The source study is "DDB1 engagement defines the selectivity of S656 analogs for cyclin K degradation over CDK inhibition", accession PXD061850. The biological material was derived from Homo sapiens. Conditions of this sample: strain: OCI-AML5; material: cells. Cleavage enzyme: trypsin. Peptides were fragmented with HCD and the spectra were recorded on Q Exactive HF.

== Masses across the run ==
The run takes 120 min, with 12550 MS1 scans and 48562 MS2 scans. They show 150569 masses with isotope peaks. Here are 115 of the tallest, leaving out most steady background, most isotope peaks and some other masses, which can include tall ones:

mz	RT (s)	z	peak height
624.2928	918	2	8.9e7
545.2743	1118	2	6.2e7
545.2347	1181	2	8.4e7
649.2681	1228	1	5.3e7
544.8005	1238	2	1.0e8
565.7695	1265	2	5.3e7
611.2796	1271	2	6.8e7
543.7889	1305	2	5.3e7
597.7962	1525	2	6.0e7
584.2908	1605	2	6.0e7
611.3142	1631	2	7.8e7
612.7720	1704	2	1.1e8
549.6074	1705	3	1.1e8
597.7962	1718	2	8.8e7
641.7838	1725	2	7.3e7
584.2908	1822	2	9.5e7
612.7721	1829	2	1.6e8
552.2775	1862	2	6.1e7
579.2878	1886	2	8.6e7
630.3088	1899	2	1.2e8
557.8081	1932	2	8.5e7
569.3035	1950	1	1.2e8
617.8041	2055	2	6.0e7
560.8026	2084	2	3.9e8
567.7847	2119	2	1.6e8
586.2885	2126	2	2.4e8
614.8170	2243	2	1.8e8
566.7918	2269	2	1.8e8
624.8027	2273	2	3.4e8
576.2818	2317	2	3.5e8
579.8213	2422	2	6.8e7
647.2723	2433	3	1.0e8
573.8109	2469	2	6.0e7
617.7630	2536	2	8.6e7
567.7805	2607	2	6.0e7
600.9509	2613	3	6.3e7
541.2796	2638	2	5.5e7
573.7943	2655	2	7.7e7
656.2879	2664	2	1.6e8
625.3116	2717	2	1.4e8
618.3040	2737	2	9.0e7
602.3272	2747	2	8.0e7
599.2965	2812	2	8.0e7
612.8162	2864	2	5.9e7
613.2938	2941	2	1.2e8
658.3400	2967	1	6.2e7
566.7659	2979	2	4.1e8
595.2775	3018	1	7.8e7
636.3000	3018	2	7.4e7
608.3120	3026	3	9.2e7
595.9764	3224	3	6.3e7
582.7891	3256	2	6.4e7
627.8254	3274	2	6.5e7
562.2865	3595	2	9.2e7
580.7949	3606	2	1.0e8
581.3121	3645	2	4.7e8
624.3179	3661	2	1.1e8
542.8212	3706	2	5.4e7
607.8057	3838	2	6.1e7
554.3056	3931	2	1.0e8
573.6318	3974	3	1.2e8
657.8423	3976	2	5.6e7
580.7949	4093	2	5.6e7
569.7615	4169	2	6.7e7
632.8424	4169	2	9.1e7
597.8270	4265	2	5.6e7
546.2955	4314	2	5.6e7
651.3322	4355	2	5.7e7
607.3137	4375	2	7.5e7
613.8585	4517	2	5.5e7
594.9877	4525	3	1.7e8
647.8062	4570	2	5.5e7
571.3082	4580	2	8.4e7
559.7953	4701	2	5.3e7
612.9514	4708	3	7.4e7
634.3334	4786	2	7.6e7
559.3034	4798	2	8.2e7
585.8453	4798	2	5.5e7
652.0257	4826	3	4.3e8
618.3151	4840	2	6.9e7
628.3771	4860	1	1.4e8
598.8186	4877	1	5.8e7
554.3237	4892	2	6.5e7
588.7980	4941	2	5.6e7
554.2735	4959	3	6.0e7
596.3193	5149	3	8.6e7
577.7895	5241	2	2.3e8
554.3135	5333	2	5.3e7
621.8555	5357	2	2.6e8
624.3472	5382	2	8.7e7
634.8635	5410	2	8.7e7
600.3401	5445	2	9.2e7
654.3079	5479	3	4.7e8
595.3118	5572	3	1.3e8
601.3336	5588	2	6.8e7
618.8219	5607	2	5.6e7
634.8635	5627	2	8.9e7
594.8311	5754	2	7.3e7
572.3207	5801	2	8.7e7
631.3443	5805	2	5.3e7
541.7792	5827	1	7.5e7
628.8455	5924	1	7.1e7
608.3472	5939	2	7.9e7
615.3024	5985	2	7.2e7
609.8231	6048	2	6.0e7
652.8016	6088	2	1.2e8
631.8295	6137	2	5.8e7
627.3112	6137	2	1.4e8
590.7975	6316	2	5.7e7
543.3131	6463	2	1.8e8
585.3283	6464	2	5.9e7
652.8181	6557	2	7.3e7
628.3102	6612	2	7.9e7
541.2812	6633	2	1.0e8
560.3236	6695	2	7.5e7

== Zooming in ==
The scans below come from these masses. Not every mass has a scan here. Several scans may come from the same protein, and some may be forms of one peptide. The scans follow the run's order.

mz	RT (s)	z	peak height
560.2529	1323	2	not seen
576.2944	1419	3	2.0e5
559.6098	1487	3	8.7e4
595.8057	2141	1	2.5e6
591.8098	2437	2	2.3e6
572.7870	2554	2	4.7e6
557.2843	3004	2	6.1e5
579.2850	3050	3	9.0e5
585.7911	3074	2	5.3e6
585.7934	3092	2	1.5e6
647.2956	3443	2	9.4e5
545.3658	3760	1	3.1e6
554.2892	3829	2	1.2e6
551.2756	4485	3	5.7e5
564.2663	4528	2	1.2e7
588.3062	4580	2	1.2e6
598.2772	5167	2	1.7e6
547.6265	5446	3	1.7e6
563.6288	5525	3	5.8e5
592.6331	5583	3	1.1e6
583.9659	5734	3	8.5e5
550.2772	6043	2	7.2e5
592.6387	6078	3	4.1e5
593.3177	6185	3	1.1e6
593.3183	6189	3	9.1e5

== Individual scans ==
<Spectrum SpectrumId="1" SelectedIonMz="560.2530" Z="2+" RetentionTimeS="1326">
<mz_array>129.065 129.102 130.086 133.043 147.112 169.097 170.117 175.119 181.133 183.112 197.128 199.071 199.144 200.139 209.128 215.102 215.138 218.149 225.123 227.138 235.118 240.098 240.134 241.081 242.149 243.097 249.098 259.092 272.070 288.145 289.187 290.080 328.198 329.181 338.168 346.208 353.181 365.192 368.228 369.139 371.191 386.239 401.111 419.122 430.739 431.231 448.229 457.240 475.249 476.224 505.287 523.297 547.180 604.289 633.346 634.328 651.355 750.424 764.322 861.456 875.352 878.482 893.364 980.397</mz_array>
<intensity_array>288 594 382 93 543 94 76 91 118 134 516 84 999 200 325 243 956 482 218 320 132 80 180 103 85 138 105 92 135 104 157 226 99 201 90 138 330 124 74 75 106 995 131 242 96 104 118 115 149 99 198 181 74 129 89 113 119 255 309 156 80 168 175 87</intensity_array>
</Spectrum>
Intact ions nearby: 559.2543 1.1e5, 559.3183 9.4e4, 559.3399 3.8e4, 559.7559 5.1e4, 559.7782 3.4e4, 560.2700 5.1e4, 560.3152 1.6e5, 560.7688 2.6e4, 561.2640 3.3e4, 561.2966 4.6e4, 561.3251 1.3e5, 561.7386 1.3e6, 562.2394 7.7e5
Best candidate: [Delta:H(2)C(2)]-LSEC[Carbamidomethyl]EEQAK, high, 90%
Protein: Staphylococcal nuclease domain-containing protein 1 (SND1, Q7KZF4)
Labelled peaks: {"y(1)-H2O": 129.10, "y(1)-NH3": 130.09, "imm C(cam)": 133.04, "y(1)": 147.11, "a(2)": 199.14, "y(2)-H2O": 200.14, "b(2)-H2O": 209.13, "y(2)": 218.15, "b(2)": 227.14, "y(3)-H2O": 328.20, "y(3)-NH3": 329.18, "b(3)-H2O": 338.17, "y(3)": 346.21, "internal-EC[Carbamidomethyl]E-H2O": 401.11, "internal-EC[Carbamidomethyl]E": 419.12, "y(4)-H2O": 457.24, "y(4)": 475.25, "internal-C[Carbamidomethyl]EEQ": 547.18, "y(5)": 604.29, "y(6)": 764.32, "y(7)-H2O": 875.35, "y(7)": 893.36, "y(8)": 980.40}

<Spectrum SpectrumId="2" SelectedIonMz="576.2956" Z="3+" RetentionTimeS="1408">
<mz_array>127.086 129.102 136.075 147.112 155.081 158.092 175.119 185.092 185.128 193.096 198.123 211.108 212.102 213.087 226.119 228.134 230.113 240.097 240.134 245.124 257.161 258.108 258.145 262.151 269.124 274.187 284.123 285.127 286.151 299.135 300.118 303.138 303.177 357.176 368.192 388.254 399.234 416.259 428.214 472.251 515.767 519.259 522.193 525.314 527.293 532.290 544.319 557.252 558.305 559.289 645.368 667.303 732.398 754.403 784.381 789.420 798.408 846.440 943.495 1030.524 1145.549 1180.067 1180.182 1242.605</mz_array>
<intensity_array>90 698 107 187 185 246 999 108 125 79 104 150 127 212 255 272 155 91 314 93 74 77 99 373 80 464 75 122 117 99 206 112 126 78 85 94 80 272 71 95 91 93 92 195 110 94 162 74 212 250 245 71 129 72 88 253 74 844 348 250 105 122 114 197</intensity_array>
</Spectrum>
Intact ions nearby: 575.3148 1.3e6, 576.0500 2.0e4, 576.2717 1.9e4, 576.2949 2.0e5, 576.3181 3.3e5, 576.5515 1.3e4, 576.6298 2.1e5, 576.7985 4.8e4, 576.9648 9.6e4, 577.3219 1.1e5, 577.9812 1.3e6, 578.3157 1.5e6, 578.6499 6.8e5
Best candidate: VQEKPDSPGGSTQIQR, very high, 99%
Protein: Unconventional myosin-IXb (MYO9B, Q13459)
Labelled peaks: {"internal-PG-CO": 127.09, "internal-PG": 155.08, "y(1)-NH3": 158.09, "y(1)": 175.12, "internal-SP": 185.09, "b(2)-NH3": 211.11, "internal-PGG": 212.10, "internal-PD": 213.09, "b(2)": 228.13, "internal-TQ": 230.11, "internal-QE-H2O": 240.10, "internal-EK-H2O": 240.13, "internal-QE": 258.11, "internal-EK": 258.15, "y(2)-NH3": 286.15, "internal-SPGG": 299.14, "internal-PDS": 300.12, "y(2)": 303.18, "b(3)": 357.18, "y(3)-NH3": 399.23, "y(3)": 416.26, "internal-KPDS": 428.21, "y(9) 2+": 472.25, "y(10) 2+": 515.77, "y(4)-NH3": 527.29, "y(4)": 544.32, "y(5)": 645.37, "y(6)": 732.40, "b(7)": 784.38, "y(7)": 789.42, "y(8)": 846.44, "y(9)": 943.50, "y(10)": 1030.52, "y(11)": 1145.55, "y(12)": 1242.61}

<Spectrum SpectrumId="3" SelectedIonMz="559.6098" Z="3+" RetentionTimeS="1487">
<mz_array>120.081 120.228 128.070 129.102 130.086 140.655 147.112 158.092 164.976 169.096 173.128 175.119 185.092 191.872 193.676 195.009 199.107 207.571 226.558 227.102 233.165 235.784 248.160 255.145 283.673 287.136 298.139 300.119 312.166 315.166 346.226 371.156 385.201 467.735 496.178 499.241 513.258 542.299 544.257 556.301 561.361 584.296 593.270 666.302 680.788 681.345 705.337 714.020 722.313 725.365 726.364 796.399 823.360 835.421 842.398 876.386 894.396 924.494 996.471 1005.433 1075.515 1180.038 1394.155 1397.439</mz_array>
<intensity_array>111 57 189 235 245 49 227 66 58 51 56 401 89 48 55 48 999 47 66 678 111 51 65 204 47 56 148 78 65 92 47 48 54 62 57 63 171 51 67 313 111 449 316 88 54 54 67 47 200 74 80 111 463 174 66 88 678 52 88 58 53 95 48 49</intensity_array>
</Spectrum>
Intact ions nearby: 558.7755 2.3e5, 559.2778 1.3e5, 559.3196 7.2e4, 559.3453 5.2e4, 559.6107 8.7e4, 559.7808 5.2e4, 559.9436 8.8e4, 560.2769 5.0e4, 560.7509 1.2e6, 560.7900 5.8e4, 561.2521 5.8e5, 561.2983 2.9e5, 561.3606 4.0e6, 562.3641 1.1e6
Best candidate: RPMQAPPGHDQDSLK, very high, 99%
Protein: Golgi-associated PDZ and coiled-coil motif-containing protein (GOPC, Q9HD26)
Labelled peaks: {"y(1)-H2O": 129.10, "y(1)-NH3": 130.09, "y(1)": 147.11, "b(3)": 385.20, "b(4)": 513.26, "b(10) 2+": 544.26, "a(5)": 556.30, "b(5)": 584.30, "b(6)": 681.35, "y(6)": 705.34, "b(8)": 835.42, "y(7)": 842.40, "y(9)": 996.47, "y(10)-H2O": 1075.52}

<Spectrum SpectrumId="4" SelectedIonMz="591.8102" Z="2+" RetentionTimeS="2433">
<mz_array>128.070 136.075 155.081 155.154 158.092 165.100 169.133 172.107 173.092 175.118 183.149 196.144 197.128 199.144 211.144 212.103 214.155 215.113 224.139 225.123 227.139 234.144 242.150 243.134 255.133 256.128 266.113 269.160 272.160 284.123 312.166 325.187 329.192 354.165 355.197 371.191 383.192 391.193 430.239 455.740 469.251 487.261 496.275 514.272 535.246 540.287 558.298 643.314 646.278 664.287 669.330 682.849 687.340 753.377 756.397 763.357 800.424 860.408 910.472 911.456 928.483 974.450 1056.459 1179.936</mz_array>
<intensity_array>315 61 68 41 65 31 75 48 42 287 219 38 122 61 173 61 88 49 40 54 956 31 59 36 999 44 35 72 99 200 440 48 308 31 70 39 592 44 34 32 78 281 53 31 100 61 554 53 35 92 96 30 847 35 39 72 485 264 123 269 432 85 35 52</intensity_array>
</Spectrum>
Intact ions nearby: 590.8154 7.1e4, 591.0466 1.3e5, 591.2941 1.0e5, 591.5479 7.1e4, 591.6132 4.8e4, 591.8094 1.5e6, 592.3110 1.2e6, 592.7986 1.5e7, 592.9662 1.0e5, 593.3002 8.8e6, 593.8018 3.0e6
Best candidate: [Delta:H(2)C(2)]-VEQIEAGTPGR, high, 85%
Protein: Thioredoxin reductase 1, cytoplasmic (TXNRD1, Q16881)
Labelled peaks: {"internal-PG": 155.08, "y(1)-NH3": 158.09, "y(1)": 175.12, "internal-QI-CO": 214.16, "y(2)-NH3": 215.11, "internal-IE-H2O": 225.12, "a(2)": 227.14, "internal-QI": 242.15, "internal-IE": 243.13, "b(2)": 255.13, "internal-GTP": 256.13, "y(3)-NH3": 312.17, "y(3)": 329.19, "a(3)": 355.20, "internal-EQI": 371.19, "b(3)": 383.19, "y(4)": 430.24, "y(9)-H2O 2+": 455.74, "y(5)-H2O": 469.25, "y(5)": 487.26, "b(4)": 496.28, "y(6)-H2O": 540.29, "y(6)": 558.30, "y(7)-H2O": 669.33, "y(7)": 687.34, "b(7)": 753.38, "y(8)": 800.42, "y(9)-H2O": 910.47, "y(9)-NH3": 911.46, "y(9)": 928.48}

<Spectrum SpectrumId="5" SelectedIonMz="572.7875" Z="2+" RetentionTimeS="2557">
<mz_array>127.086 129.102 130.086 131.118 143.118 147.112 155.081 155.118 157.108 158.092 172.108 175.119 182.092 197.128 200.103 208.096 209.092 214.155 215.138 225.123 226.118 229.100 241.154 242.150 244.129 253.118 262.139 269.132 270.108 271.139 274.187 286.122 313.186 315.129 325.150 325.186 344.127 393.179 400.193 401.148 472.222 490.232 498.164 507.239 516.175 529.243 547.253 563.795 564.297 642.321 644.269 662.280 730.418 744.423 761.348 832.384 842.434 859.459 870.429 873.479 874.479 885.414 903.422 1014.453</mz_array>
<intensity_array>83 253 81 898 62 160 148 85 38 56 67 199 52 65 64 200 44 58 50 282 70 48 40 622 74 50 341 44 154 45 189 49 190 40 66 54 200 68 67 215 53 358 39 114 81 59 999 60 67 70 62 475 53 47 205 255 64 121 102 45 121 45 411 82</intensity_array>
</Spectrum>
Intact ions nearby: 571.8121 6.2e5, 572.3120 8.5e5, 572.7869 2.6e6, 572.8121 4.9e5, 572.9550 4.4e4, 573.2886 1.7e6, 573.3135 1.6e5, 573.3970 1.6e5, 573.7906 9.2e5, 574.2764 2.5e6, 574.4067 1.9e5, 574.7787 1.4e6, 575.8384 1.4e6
Best candidate: LQAAVDGPMDK, very high, 99%
Protein: B-cell receptor-associated protein 31 (BCAP31, P51572)
Labelled peaks: {"internal-GP-CO": 127.09, "y(1)-H2O": 129.10, "y(1)-NH3": 130.09, "y(1)": 147.11, "internal-GP": 155.08, "internal-QA-CO": 172.11, "internal-QA": 200.10, "a(2)": 214.16, "b(2)-NH3": 225.12, "internal-PM": 229.10, "b(2)": 242.15, "y(2)-H2O": 244.13, "y(2)": 262.14, "internal-DGP": 270.11, "internal-QAA": 271.14, "internal-GPM": 286.12, "b(3)": 313.19, "internal-PMD": 344.13, "y(3)": 393.18, "internal-DGPM": 401.15, "y(4)-H2O": 472.22, "y(4)": 490.23, "y(10)-H2O 2+": 507.24, "y(5)-H2O": 529.24, "y(5)": 547.25, "y(6)-H2O": 644.27, "y(6)": 662.28, "y(7)": 761.35, "y(8)": 832.38, "y(9)-H2O": 885.41, "y(9)": 903.42, "y(10)-NH3": 1014.45}

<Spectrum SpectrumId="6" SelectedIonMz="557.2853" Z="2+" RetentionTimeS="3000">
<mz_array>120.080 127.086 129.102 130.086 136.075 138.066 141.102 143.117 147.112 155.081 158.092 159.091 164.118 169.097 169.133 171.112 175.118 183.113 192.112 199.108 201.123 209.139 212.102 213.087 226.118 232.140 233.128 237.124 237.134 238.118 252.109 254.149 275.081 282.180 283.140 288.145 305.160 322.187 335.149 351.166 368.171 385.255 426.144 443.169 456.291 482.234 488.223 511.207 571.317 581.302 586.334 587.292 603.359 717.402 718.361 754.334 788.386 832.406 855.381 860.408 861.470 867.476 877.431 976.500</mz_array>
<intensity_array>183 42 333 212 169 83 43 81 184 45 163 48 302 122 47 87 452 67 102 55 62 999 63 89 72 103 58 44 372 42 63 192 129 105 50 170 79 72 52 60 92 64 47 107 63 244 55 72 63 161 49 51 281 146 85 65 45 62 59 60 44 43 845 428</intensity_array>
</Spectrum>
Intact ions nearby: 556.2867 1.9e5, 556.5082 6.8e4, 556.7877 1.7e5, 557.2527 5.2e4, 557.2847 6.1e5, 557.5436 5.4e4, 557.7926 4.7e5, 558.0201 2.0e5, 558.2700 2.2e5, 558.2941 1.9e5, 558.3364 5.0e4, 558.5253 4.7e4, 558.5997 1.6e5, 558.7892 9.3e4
Best candidate: HVC[Carbamidomethyl]NPAIFR, very high, 99%
Protein: Ethanolamine kinase 1 (ETNK1, Q9HBU6)
Labelled peaks: {"imm F": 120.08, "internal-PA-CO": 141.10, "y(1)-NH3": 158.09, "internal-PA": 169.10, "y(1)": 175.12, "a(2)": 209.14, "internal-NP": 212.10, "b(2)": 237.13, "internal-C[Carbamidomethyl]N": 275.08, "internal-PAI": 282.18, "internal-NPA": 283.14, "y(2)-NH3": 305.16, "y(2)": 322.19, "internal-C[Carbamidomethyl]NPA": 443.17, "b(4)": 511.21, "y(5)-NH3": 586.33, "y(5)": 603.36, "y(6)": 717.40, "y(7)-NH3": 860.41, "y(7)": 877.43, "y(8)": 976.50}

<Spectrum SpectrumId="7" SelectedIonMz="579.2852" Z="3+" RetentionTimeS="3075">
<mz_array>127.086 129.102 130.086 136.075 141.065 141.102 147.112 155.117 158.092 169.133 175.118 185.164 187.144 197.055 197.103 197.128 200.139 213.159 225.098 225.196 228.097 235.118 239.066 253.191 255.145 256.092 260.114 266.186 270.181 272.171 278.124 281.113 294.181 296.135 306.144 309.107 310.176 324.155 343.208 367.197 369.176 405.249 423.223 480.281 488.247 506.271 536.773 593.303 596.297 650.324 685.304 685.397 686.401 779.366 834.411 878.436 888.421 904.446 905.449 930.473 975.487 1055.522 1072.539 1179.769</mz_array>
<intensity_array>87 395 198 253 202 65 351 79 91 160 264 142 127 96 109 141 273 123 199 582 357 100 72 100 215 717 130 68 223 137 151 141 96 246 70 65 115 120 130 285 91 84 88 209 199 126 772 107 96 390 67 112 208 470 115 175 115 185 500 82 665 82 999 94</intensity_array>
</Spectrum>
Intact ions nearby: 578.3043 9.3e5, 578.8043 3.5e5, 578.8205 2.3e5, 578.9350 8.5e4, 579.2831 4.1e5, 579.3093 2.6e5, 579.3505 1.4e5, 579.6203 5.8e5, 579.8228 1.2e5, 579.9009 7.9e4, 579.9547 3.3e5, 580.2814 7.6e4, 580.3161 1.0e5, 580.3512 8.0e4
Best candidate: [Delta:H(2)C(2)]-NDIASHPPVEGSYAPR, high, 90%
Protein: Staphylococcal nuclease domain-containing protein 1 (SND1, Q7KZF4)
Labelled peaks: {"imm Y": 136.08, "b(1)": 141.07, "y(1)-NH3": 158.09, "internal-PV-CO": 169.13, "y(1)": 175.12, "internal-SH-CO": 197.10, "internal-PV": 197.13, "internal-SH": 225.10, "a(2)": 228.10, "internal-HP": 235.12, "b(2)-NH3": 239.07, "y(2)-NH3": 255.15, "b(2)": 256.09, "y(2)": 272.17, "internal-ASH-H2O": 278.12, "internal-PPV": 294.18, "internal-ASH": 296.14, "y(3)": 343.21, "b(3)": 369.18, "internal-PPVE": 423.22, "y(9) 2+": 488.25, "y(4)": 506.27, "y(10) 2+": 536.77, "y(5)": 593.30, "y(11)-H2O 2+": 596.30, "y(6)": 650.32, "y(7)": 779.37, "y(8)": 878.44, "y(9)": 975.49, "y(10)-NH3": 1055.52, "y(10)": 1072.54}

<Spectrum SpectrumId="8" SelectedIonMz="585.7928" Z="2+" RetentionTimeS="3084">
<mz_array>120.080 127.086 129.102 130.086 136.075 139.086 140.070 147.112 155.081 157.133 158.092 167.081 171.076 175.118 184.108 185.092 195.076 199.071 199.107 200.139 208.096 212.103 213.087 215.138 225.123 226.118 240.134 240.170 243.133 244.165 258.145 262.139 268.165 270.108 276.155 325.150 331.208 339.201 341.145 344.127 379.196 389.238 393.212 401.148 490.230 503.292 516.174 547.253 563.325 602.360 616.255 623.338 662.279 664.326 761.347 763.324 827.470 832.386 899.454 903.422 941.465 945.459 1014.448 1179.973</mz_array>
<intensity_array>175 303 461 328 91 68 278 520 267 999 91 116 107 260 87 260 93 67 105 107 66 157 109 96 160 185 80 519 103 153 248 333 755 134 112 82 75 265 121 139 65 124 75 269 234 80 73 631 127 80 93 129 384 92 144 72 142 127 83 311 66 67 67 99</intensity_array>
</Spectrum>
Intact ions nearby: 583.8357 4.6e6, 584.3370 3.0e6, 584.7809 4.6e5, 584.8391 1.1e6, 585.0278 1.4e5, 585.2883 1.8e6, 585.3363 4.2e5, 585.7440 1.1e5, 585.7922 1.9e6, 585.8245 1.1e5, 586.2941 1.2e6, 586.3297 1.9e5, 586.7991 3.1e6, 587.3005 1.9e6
Relative to scan 5, the neutral mass is about 26.01 Da heavier. Shared peaks include scan 5's y(1), y(2), y(4), y(5), y(6), y(7), y(8) and y(9). Moved by the same mass: that scan's b(2) to 268.17, b(3) to 339.20.
Best candidate: [Delta:H(2)C(2)]-LQAAVDGPMDK, high, 90%
Protein: B-cell receptor-associated protein 31 (BCAP31, P51572)
Labelled peaks: {"y(1)-H2O": 129.10, "y(1)-NH3": 130.09, "y(1)": 147.11, "a(2)": 240.17, "y(2)": 262.14, "b(2)": 268.17, "internal-DGP": 270.11, "b(3)": 339.20, "internal-PMD": 344.13, "b(4)-NH3": 393.21, "internal-DGPM": 401.15, "y(4)": 490.23, "y(5)": 547.25, "y(6)": 662.28, "b(7)-NH3": 664.33, "y(7)": 761.35, "y(8)": 832.39, "y(9)": 903.42, "y(10)-NH3": 1014.45}

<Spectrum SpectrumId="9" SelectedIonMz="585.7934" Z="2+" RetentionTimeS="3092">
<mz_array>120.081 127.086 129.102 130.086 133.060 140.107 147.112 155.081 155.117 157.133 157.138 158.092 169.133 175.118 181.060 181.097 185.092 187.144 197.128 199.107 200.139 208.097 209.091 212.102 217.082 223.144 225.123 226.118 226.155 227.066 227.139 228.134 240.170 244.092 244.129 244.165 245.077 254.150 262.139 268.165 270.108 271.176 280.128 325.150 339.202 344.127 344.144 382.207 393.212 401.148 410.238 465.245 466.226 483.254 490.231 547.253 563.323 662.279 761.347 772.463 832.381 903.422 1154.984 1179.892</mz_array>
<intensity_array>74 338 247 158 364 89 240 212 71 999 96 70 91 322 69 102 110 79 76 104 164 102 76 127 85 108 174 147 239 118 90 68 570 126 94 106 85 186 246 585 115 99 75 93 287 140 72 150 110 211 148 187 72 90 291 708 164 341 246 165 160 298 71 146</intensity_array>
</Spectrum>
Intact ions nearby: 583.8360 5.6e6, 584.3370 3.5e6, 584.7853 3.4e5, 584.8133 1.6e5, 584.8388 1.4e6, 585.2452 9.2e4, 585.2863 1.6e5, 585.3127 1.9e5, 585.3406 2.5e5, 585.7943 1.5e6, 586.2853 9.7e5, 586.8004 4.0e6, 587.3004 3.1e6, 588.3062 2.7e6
The same precursor as scan 8 and at about the same time. Recurring here: that scan's y(1), y(2), y(4), y(5), y(6), y(7), y(8) and y(9).
Best candidate: [Delta:H(2)C(2)]-LQAAVDGPMDK, high, 90%
Protein: B-cell receptor-associated protein 31 (BCAP31, P51572)
Labelled peaks: {"y(1)-H2O": 129.10, "y(1)-NH3": 130.09, "b(1)": 140.11, "y(1)": 147.11, "a(2)": 240.17, "y(2)-H2O": 244.13, "y(2)": 262.14, "b(2)": 268.17, "internal-DGP": 270.11, "b(3)": 339.20, "internal-PMD": 344.13, "b(4)-NH3": 393.21, "internal-DGPM": 401.15, "b(4)": 410.24, "y(4)": 490.23, "y(5)": 547.25, "y(6)": 662.28, "y(7)": 761.35, "y(8)": 832.38, "y(9)": 903.42}

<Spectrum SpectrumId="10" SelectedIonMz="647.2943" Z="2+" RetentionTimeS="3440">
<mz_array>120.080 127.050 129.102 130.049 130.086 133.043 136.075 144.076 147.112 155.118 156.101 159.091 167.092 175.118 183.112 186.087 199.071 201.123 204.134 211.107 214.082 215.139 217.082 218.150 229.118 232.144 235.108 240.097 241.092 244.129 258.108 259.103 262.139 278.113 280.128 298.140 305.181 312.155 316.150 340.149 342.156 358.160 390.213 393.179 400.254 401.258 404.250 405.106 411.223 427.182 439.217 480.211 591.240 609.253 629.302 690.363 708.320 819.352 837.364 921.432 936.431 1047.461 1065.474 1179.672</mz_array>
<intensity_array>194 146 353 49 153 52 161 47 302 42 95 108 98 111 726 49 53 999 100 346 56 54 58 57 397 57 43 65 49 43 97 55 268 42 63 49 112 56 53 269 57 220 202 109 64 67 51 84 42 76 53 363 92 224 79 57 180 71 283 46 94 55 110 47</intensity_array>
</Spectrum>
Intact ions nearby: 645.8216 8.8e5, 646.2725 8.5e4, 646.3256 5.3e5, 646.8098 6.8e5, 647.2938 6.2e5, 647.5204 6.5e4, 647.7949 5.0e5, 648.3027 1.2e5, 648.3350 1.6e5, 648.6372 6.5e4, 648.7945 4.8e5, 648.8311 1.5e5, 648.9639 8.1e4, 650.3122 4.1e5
Best candidate: EVEVEVESMDK, high, 90%
Protein: Staphylococcal nuclease domain-containing protein 1 (SND1, Q7KZF4)
Labelled peaks: {"y(1)-H2O": 129.10, "y(1)-NH3": 130.09, "y(1)": 147.11, "internal-ES-H2O": 199.07, "a(2)": 201.12, "b(2)-H2O": 211.11, "internal-ES": 217.08, "b(2)": 229.12, "y(2)-H2O": 244.13, "y(2)": 262.14, "internal-VES-H2O": 298.14, "internal-VES": 316.15, "b(3)-H2O": 340.15, "b(3)": 358.16, "y(3)": 393.18, "b(4)-H2O": 439.22, "y(4)": 480.21, "y(5)-H2O": 591.24, "y(5)": 609.25, "y(6)": 708.32, "y(7)-H2O": 819.35, "y(7)": 837.36, "y(8)": 936.43, "y(9)-H2O": 1047.46, "y(9)": 1065.47}

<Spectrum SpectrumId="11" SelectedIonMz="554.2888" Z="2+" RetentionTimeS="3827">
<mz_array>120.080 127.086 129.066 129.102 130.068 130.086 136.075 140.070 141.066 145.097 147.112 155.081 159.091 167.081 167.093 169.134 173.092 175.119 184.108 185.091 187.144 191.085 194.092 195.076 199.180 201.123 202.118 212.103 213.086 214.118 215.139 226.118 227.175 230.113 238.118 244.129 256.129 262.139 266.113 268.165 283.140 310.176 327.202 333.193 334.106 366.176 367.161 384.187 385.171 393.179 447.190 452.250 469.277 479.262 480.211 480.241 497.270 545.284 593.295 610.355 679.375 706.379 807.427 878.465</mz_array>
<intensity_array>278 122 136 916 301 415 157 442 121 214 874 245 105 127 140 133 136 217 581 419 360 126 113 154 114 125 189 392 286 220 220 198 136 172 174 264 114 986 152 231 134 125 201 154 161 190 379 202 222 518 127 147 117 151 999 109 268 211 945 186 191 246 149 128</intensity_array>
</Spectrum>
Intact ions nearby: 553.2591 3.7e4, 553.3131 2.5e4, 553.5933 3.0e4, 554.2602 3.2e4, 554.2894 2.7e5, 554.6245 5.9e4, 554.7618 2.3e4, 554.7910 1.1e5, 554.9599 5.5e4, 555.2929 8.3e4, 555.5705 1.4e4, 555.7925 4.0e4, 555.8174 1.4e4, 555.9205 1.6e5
Best candidate: QTATILSMDK, very high, 99%
Protein: GTP-binding protein 1 (GTPBP1, O00178)
Labelled peaks: {"y(1)-H2O": 129.10, "y(1)-NH3": 130.09, "internal-TA-CO": 145.10, "y(1)": 147.11, "internal-TA-H2O": 155.08, "internal-TA": 173.09, "internal-TI-CO": 187.14, "internal-IL-CO": 199.18, "internal-LS": 201.12, "a(2)": 202.12, "b(2)-H2O": 212.10, "b(2)-NH3": 213.09, "internal-TI": 215.14, "internal-IL": 227.18, "b(2)": 230.11, "y(2)-H2O": 244.13, "y(2)": 262.14, "b(3)-H2O": 283.14, "internal-SMD": 334.11, "b(4)-H2O": 384.19, "b(4)-NH3": 385.17, "y(3)": 393.18, "internal-LSMD": 447.19, "y(4)": 480.21, "b(5)-H2O": 497.27, "prec-H2O 2+": 545.28, "y(5)": 593.30, "b(6)-H2O": 610.36, "y(6)": 706.38, "y(7)": 807.43, "y(8)": 878.47}

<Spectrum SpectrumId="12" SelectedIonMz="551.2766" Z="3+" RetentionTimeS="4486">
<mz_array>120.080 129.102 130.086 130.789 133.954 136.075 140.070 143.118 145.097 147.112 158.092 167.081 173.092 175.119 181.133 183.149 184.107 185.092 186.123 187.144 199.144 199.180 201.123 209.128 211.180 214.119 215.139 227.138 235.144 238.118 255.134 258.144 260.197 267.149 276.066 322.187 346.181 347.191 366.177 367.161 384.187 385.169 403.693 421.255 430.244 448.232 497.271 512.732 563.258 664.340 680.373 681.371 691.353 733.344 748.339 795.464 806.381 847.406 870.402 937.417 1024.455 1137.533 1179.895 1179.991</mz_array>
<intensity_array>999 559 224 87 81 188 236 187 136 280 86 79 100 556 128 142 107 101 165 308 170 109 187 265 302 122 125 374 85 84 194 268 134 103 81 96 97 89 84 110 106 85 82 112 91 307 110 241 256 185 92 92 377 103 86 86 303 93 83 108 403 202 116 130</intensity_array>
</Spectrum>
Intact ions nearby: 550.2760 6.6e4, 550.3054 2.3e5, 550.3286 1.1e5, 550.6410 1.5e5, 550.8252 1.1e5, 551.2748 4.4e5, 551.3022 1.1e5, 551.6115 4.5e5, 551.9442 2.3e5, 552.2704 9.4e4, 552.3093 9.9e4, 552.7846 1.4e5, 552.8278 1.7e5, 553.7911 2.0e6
Relative to scan 11, this peptide measures about 544.24 Da heavier. Shifted by that mass: that scan's y(1) to 691.35 (y(5) here), y(2) to 806.38 (y(6) here), y(3) to 937.42 (y(7) here), y(4) to 1024.46 (y(8) here), y(5) to 1137.53 (y(9) here).
Best candidate: QTATILSMDKDC[Carbamidomethyl]LR, very high, 99%
Protein: GTP-binding protein 1 (GTPBP1, O00178)
Labelled peaks: {"y(1)-NH3": 158.09, "y(1)": 175.12, "y(5) 2+": 346.18, "b(4)-H2O": 384.19, "b(4)-NH3": 385.17, "y(6) 2+": 403.69, "y(3)": 448.23, "b(5)-H2O": 497.27, "y(8) 2+": 512.73, "y(4)": 563.26, "y(5)": 691.35, "y(6)": 806.38, "y(7)": 937.42, "y(8)": 1024.46, "y(9)": 1137.53}

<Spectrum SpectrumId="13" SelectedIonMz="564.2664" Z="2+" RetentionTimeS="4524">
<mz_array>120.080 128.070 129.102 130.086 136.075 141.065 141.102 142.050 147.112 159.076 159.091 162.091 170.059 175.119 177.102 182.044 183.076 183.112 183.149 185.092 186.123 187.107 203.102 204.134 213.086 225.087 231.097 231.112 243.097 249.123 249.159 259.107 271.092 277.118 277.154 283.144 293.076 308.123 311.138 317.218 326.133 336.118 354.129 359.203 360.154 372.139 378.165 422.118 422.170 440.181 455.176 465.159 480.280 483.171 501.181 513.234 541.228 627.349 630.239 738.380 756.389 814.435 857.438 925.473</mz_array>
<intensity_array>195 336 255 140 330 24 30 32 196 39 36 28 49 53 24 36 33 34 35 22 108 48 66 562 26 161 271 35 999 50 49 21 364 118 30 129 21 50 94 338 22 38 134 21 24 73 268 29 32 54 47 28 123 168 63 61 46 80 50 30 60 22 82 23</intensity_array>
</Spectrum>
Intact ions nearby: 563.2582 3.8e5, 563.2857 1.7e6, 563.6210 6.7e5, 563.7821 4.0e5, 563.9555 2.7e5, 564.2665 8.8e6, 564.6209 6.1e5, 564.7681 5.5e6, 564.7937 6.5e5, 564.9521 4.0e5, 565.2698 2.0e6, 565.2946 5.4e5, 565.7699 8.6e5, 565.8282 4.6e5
Best candidate: [Delta:H(2)C(2)]-DETEFYLGK, high, 90%
Protein: Large ribosomal subunit protein eL33 (RPL35A, P18077)
Labelled peaks: {"imm F": 120.08, "y(1)-H2O": 129.10, "y(1)-NH3": 130.09, "imm Y": 136.08, "b(1)": 142.05, "y(1)": 147.11, "y(2)-H2O": 186.12, "y(2)-NH3": 187.11, "internal-ET-CO": 203.10, "y(2)": 204.13, "internal-ET-H2O": 213.09, "internal-ET": 231.10, "a(2)": 243.10, "internal-EF-CO": 249.12, "internal-YL-CO": 249.16, "internal-EF-H2O": 259.11, "b(2)": 271.09, "internal-EF": 277.12, "internal-YL": 277.15, "internal-FY-CO": 283.14, "internal-FY": 311.14, "y(3)": 317.22, "b(3)-H2O": 354.13, "internal-TEF-H2O": 360.15, "b(3)": 372.14, "internal-TEF": 378.17, "internal-EFY-H2O": 422.17, "internal-EFY": 440.18, "y(4)": 480.28, "b(4)-H2O": 483.17, "b(4)": 501.18, "internal-TEFY": 541.23, "y(5)": 627.35, "b(5)-H2O": 630.24, "y(6)-H2O": 738.38, "y(6)": 756.39, "y(7)": 857.44}

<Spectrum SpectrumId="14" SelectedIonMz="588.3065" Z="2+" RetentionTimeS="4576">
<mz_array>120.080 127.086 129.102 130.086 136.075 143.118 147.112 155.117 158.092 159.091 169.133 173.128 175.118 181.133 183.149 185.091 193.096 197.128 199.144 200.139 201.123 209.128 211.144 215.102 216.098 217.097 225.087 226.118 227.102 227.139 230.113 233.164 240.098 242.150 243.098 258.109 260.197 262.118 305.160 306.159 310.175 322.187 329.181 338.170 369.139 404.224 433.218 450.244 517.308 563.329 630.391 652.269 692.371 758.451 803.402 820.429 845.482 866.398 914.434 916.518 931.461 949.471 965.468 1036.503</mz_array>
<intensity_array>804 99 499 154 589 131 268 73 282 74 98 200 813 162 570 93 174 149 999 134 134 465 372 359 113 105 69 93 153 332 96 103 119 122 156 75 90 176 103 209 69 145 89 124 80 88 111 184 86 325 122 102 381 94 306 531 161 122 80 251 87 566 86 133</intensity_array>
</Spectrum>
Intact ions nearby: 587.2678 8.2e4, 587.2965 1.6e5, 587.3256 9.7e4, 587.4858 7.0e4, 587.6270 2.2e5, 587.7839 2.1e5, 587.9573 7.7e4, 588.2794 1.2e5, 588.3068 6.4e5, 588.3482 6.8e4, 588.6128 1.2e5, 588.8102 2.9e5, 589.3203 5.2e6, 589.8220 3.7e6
Best candidate: [Delta:H(2)C(2)]-LSEQELQFR, high, 85%
Protein: MICOS complex subunit MIC60 (IMMT, Q16891)
Labelled peaks: {"imm F": 120.08, "y(1)-NH3": 158.09, "y(1)": 175.12, "a(2)": 199.14, "b(2)-H2O": 209.13, "b(2)": 227.14, "internal-EQ-CO": 230.11, "internal-EQ-H2O": 240.10, "internal-LQ": 242.15, "internal-EQ": 258.11, "y(2)-NH3": 305.16, "y(2)": 322.19, "b(3)-H2O": 338.17, "y(3)-NH3": 433.22, "y(3)": 450.24, "y(4)": 563.33, "y(5)": 692.37, "y(6)-NH3": 803.40, "y(6)": 820.43, "y(7)-H2O": 931.46, "y(7)": 949.47, "y(8)": 1036.50}

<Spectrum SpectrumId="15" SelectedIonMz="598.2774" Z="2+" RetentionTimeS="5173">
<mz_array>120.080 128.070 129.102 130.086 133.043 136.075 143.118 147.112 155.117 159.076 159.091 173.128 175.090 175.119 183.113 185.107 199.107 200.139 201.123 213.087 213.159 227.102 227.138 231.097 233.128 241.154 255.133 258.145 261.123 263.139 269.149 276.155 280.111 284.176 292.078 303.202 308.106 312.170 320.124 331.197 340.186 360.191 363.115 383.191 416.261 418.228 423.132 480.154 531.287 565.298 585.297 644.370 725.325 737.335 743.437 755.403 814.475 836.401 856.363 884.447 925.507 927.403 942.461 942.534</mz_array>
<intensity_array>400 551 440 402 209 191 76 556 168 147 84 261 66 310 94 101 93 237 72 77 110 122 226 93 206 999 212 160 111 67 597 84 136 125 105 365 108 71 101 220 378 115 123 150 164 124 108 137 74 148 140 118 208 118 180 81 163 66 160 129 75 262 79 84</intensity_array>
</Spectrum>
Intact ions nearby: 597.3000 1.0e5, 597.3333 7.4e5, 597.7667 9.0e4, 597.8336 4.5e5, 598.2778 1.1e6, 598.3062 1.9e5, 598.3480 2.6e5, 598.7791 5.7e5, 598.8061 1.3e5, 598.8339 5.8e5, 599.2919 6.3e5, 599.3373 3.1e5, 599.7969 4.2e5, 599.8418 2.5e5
Best candidate: [Delta:H(2)C(2)]-LEAMC[Carbamidomethyl]FDGVK, high, 90%
Protein: Eukaryotic translation initiation factor 1A, X-chromosomal (EIF1AX, P47813)
Labelled peaks: {"imm F": 120.08, "y(1)-H2O": 129.10, "y(1)-NH3": 130.09, "imm C(cam)": 133.04, "y(1)": 147.11, "a(2)": 241.15, "b(2)": 269.15, "y(3)": 303.20, "internal-FDG": 320.12, "b(3)": 340.19, "internal-AMC[Carbamidomethyl]": 363.12, "y(4)": 418.23, "internal-C[Carbamidomethyl]FD": 423.13, "internal-C[Carbamidomethyl]FDG": 480.15, "y(5)": 565.30, "y(6)": 725.33, "y(7)": 856.36, "y(8)": 927.40}

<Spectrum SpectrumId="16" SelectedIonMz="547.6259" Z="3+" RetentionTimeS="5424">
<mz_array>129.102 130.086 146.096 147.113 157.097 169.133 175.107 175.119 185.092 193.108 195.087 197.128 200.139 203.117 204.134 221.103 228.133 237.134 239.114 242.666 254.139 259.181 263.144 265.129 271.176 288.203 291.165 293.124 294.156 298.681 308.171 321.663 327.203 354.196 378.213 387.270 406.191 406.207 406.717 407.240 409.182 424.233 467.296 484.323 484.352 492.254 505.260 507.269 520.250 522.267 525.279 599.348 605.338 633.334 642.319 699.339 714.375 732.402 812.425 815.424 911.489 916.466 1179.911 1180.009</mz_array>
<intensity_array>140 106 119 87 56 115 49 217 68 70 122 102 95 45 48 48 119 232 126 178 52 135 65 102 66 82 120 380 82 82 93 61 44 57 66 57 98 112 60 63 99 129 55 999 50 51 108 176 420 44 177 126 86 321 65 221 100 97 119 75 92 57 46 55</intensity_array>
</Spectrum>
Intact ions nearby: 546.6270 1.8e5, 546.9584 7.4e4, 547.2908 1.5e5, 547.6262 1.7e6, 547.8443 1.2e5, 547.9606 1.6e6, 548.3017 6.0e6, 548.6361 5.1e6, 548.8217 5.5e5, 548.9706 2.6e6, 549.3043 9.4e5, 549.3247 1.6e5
Best candidate: [Delta:H(2)C(2)]-IFHTVTTTDDPVIR, high, 90%
Protein: Eukaryotic translation initiation factor 3 subunit D (EIF3D, O15371)
Labelled peaks: {"y(1)": 175.12, "y(4) 2+": 242.67, "b(4)-H2O 2+": 254.14, "a(2)": 259.18, "b(4) 2+": 263.14, "y(2)-NH3": 271.18, "y(2)": 288.20, "b(6)-H2O 2+": 354.20, "y(3)": 387.27, "b(3)": 424.23, "y(4)-NH3": 467.30, "y(4)": 484.32, "b(4)-H2O": 507.27, "b(4)": 525.28, "y(5)": 599.35, "y(6)": 714.38, "y(7)": 815.42, "y(8)": 916.47}

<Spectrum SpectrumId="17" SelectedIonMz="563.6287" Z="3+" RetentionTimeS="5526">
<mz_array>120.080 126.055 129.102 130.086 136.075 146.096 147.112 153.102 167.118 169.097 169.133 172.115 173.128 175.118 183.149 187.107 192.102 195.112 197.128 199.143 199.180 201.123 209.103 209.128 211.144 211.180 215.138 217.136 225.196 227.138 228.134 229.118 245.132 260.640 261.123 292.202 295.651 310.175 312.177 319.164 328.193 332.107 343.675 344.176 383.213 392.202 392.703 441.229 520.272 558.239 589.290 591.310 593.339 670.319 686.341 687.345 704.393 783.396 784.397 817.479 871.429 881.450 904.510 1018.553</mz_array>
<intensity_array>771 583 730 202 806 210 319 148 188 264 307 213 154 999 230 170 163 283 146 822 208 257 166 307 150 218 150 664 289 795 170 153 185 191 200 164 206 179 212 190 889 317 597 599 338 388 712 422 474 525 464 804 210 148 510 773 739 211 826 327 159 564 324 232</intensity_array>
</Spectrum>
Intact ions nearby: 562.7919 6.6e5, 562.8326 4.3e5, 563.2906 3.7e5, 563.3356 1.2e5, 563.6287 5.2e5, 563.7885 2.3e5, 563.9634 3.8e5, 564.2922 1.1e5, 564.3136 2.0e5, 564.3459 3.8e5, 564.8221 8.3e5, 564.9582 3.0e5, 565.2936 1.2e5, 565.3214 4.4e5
Best candidate: [Delta:H(2)C(2)]-LSTDDLNSLIAHAHR, high, 90%
Protein: MICOS complex subunit MIC60 (IMMT, Q16891)
Labelled peaks: {"y(1)": 175.12, "a(2)": 199.14, "b(2)-H2O": 209.13, "b(2)": 227.14, "y(4) 2+": 260.64, "b(3)-H2O": 310.18, "y(2)": 312.18, "internal-TDD": 332.11, "y(3)": 383.21, "y(4)": 520.27, "b(5)": 558.24, "y(5)": 591.31, "y(6)": 704.39, "y(7)": 817.48, "y(8)": 904.51, "y(9)": 1018.55}

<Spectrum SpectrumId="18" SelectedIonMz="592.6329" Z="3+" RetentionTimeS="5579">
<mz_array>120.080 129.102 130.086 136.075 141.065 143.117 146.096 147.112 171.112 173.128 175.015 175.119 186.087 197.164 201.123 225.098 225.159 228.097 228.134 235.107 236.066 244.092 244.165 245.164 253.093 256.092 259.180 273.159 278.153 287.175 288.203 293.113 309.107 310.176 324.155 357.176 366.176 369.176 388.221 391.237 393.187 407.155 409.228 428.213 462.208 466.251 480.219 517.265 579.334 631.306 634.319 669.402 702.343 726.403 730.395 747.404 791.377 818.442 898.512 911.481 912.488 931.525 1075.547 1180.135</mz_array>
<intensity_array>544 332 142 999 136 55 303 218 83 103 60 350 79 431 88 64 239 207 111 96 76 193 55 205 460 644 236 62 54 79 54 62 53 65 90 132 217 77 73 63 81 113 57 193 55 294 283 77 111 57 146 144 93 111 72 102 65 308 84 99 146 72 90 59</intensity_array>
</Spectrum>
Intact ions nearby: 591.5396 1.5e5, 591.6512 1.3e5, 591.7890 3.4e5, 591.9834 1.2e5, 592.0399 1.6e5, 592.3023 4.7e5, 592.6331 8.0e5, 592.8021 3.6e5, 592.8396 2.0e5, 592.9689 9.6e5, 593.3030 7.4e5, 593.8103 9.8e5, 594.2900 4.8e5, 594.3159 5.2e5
Best candidate: [Delta:H(2)C(2)]-VVYENAYGQFIGPHR, high, 90%
Protein: Thioredoxin reductase 1, cytoplasmic (TXNRD1, Q16881)
Labelled peaks: {"imm F": 120.08, "imm Y": 136.08, "y(1)": 175.12, "a(2)": 197.16, "b(2)": 225.16, "b(3)": 388.22, "internal-YEN": 407.16, "y(3)": 409.23, "y(4)": 466.25, "b(4)": 517.27, "y(5)": 579.33, "b(5)": 631.31, "b(6)": 702.34, "y(6)": 726.40, "y(8)": 911.48}

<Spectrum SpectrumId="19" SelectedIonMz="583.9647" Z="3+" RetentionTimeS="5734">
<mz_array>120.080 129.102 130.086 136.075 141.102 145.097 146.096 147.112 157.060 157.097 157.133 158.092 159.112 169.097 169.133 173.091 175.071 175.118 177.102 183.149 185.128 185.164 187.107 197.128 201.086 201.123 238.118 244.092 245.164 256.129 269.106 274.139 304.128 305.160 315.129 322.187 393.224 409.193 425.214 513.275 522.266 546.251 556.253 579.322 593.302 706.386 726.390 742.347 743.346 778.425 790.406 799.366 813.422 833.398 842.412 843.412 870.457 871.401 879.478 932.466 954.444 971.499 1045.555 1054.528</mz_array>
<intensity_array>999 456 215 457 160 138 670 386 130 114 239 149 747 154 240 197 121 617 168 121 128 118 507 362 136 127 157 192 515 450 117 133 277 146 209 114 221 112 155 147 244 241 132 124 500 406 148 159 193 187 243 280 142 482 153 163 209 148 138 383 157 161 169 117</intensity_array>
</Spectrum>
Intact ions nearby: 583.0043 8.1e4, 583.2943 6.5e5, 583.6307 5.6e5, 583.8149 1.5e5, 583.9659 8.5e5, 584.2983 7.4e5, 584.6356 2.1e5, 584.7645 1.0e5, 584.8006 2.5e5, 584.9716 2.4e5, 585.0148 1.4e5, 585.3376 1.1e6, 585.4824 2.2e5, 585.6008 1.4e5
Best candidate: VSSVSSSALVSSLHMMK, very high, 99%
Protein: Coatomer subunit gamma-2 (COPG2, Q9UBF2)
Labelled peaks: {"y(1)-H2O": 129.10, "y(1)-NH3": 130.09, "y(1)": 147.11, "a(2)": 159.11, "b(2)-H2O": 169.10, "b(2)": 187.11, "b(3)-H2O": 256.13, "b(3)": 274.14, "y(3)": 409.19, "internal-SSLH": 425.21, "y(4)": 546.25, "y(11)-H2O 2+": 593.30, "y(7)": 833.40, "y(8)": 932.47, "y(9)": 1045.56}

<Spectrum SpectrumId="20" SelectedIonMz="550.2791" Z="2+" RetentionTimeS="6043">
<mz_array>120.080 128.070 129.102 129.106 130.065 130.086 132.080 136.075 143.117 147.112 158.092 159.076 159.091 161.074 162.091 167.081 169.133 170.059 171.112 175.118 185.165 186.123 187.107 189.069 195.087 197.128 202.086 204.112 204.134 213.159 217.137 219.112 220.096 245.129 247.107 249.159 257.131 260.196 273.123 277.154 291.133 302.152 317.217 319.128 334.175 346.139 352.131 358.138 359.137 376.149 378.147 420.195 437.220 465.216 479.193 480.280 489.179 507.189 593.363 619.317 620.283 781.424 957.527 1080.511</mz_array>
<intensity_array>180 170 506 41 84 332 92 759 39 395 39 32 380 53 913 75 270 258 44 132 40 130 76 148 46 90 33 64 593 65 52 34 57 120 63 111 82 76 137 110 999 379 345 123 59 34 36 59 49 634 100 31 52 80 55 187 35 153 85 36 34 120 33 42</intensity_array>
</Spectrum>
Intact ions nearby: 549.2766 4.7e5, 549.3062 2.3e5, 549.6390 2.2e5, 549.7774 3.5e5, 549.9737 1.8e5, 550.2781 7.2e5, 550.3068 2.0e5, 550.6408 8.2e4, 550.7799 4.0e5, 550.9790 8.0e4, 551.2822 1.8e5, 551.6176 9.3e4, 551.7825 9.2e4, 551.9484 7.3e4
Best candidate: [Delta:H(2)C(2)]-EYGMIYLGK, high, 90%
Protein: Staphylococcal nuclease domain-containing protein 1 (SND1, Q7KZF4)
Labelled peaks: {"a(1)": 128.07, "y(1)-H2O": 129.10, "y(1)-NH3": 130.09, "imm Y": 136.08, "internal-LG-CO": 143.12, "y(1)": 147.11, "internal-GM-CO": 161.07, "internal-LG": 171.11, "y(2)-H2O": 186.12, "y(2)-NH3": 187.11, "internal-GM": 189.07, "y(2)": 204.13, "internal-MI-CO": 217.14, "internal-MI": 245.13, "internal-IY-CO": 249.16, "internal-IY": 277.15, "a(2)": 291.13, "internal-GMI": 302.15, "y(3)": 317.22, "b(2)": 319.13, "internal-YLG": 334.18, "internal-YGM": 352.13, "b(3)-H2O": 358.14, "b(3)": 376.15, "internal-YGMI": 465.22, "a(4)": 479.19, "y(4)": 480.28, "b(4)-H2O": 489.18, "b(4)": 507.19, "y(5)": 593.36, "y(7)": 781.42}

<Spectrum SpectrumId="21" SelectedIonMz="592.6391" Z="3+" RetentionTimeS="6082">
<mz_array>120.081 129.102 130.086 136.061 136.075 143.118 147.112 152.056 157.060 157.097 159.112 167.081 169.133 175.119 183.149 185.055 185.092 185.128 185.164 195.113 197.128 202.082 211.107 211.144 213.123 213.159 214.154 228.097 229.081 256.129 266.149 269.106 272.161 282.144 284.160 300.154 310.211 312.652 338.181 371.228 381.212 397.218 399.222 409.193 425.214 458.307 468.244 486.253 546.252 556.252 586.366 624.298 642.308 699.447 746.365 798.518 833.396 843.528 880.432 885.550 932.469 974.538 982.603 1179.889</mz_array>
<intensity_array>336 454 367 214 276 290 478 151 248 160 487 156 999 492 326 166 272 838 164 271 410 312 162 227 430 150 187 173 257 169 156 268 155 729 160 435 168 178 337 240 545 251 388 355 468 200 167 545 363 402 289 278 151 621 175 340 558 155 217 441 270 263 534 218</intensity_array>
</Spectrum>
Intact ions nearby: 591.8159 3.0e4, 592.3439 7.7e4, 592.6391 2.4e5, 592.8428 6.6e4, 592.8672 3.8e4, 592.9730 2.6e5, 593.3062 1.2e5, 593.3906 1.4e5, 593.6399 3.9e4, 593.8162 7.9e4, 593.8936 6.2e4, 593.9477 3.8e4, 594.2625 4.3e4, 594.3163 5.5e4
Against scan 19, the neutral mass is about 26.02 Da heavier. Shared peaks include that scan's y(1), y(3), y(4), y(7) and y(8). Shifted by that mass: that scan's b(3) to 300.15.
Best candidate: [Delta:H(2)C(2)]-VSSVSSSALVSSLHMMK, high, 90%
Protein: Coatomer subunit gamma-2 (COPG2, Q9UBF2)
Labelled peaks: {"y(1)-H2O": 129.10, "y(1)-NH3": 130.09, "y(1)": 147.11, "a(2)": 185.13, "b(2)-H2O": 195.11, "b(2)": 213.12, "a(3)": 272.16, "b(3)-H2O": 282.14, "b(3)": 300.15, "internal-SLH": 338.18, "a(4)": 371.23, "b(4)-H2O": 381.21, "b(4)": 399.22, "y(3)": 409.19, "internal-SSLH": 425.21, "b(5)-H2O": 468.24, "b(5)": 486.25, "y(4)": 546.25, "b(7)-H2O": 642.31, "y(6)": 746.37, "y(7)": 833.40, "y(8)": 932.47}

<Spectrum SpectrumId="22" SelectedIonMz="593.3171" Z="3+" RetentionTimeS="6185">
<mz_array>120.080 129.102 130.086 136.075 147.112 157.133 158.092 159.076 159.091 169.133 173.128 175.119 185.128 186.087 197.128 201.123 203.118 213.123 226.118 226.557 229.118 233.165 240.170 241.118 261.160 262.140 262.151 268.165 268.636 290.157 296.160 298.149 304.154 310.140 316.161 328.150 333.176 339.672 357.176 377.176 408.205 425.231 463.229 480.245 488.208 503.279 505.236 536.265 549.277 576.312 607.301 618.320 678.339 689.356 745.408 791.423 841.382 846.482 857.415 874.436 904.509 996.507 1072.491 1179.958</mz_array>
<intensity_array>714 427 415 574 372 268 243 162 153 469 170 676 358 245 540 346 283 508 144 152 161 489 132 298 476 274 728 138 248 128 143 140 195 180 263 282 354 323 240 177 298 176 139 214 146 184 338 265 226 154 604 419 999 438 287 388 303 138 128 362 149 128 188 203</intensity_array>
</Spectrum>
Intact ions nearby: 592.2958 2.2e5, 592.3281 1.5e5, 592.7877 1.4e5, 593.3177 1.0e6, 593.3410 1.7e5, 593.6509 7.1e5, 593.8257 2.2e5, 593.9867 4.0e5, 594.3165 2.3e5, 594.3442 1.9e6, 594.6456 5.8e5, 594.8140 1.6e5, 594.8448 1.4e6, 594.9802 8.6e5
Best candidate: [Delta:H(2)C(2)]-LMHQAALLGQALQDSR, high, 85%
Protein: Thioredoxin reductase 1, cytoplasmic (TXNRD1, Q16881)
Labelled peaks: {"y(1)-NH3": 158.09, "y(1)": 175.12, "y(2)": 262.15, "b(4) 2+": 268.64, "b(5) 2+": 304.15, "b(6) 2+": 339.67, "internal-LQD": 357.18, "y(3)": 377.18, "b(3)": 408.21, "y(4)-NH3": 488.21, "y(4)": 505.24, "b(4)": 536.27, "b(5)": 607.30, "y(5)": 618.32, "b(6)": 678.34, "y(6)": 689.36, "b(7)": 791.42, "y(8)-NH3": 857.42, "y(8)": 874.44, "b(8)": 904.51}

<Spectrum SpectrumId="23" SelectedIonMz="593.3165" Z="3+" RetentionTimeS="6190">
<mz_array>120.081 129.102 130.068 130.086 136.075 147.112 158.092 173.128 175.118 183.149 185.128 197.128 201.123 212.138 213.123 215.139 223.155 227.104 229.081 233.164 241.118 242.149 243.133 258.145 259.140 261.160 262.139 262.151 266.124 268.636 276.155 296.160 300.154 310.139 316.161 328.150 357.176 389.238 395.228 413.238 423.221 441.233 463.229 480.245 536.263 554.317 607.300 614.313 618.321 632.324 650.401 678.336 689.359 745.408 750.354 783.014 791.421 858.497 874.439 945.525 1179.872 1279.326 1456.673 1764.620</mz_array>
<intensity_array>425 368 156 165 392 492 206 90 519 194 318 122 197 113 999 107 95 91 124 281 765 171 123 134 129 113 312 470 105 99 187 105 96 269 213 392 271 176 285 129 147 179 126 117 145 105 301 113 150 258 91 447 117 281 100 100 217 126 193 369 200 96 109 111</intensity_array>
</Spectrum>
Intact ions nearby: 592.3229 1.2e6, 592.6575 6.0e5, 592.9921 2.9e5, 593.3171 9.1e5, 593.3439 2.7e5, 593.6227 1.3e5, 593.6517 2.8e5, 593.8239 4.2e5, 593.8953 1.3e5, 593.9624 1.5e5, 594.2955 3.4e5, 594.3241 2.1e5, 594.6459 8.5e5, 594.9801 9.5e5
The same precursor as scan 22 and at about the same time. Recurring here: that scan's b(5), b(6), b(7), y(1), y(2), y(5), y(6) and y(8).
Best candidate: [Delta:H(2)C(2)]-LMHQAALLGQALQDSR, high, 85%
Protein: Thioredoxin reductase 1, cytoplasmic (TXNRD1, Q16881)
Labelled peaks: {"y(1)-NH3": 158.09, "y(1)": 175.12, "y(2)": 262.15, "b(4) 2+": 268.64, "internal-LQD": 357.18, "b(4)": 536.26, "b(5)": 607.30, "y(5)": 618.32, "b(6)": 678.34, "y(6)": 689.36, "b(7)": 791.42, "y(8)": 874.44}

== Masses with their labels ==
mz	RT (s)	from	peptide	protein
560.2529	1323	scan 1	[Delta:H(2)C(2)]-LSEC[Carbamidomethyl]EEQAK	SND1
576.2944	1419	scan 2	VQEKPDSPGGSTQIQR	MYO9B
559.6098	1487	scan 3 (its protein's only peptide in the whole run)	RPMQAPPGHDQDSLK	GOPC (rests on one peptide)
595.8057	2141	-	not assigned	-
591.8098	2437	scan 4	[Delta:H(2)C(2)]-VEQIEAGTPGR	TXNRD1
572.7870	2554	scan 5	LQAAVDGPMDK	BCAP31
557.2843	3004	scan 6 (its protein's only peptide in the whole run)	HVC[Carbamidomethyl]NPAIFR	ETNK1 (rests on one peptide)
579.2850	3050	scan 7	[Delta:H(2)C(2)]-NDIASHPPVEGSYAPR	SND1
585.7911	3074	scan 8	[Delta:H(2)C(2)]-LQAAVDGPMDK	BCAP31
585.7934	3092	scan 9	[Delta:H(2)C(2)]-LQAAVDGPMDK	BCAP31
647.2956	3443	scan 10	EVEVEVESMDK	SND1
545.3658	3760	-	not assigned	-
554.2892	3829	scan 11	QTATILSMDK	GTPBP1
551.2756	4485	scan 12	QTATILSMDKDC[Carbamidomethyl]LR	GTPBP1
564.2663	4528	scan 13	[Delta:H(2)C(2)]-DETEFYLGK	RPL35A
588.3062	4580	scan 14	[Delta:H(2)C(2)]-LSEQELQFR	IMMT
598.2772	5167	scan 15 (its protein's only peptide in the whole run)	[Delta:H(2)C(2)]-LEAMC[Carbamidomethyl]FDGVK	EIF1AX (rests on one peptide)
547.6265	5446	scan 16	[Delta:H(2)C(2)]-IFHTVTTTDDPVIR	EIF3D
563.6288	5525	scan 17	[Delta:H(2)C(2)]-LSTDDLNSLIAHAHR	IMMT
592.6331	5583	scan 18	[Delta:H(2)C(2)]-VVYENAYGQFIGPHR	TXNRD1
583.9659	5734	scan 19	VSSVSSSALVSSLHMMK	COPG2
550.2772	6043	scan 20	[Delta:H(2)C(2)]-EYGMIYLGK	SND1
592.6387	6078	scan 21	[Delta:H(2)C(2)]-VSSVSSSALVSSLHMMK	COPG2
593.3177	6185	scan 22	[Delta:H(2)C(2)]-LMHQAALLGQALQDSR	TXNRD1
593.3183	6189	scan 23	[Delta:H(2)C(2)]-LMHQAALLGQALQDSR	TXNRD1

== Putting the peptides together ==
- Scans 1, 7, 10 and 20: 4 peptides of Staphylococcal nuclease domain-containing protein 1 (SND1, Q7KZF4). These scans cover residues 108-116, 149-157, 593-603 and 716-731 of its 910 residues.
- Scans 4, 18, 22 and 23: 3 peptides of Thioredoxin reductase 1, cytoplasmic (TXNRD1, Q16881). These scans cover residues 219-234, 275-289 and 406-416 of its 649 residues.
- Scans 11 and 12: 2 peptides of GTP-binding protein 1 (GTPBP1, O00178). These scans cover residues 520-533 of its 669 residues.
- Scans 14 and 17: 2 peptides of MICOS complex subunit MIC60 (IMMT, Q16891). These scans cover residues 396-410 and 517-525 of its 758 residues.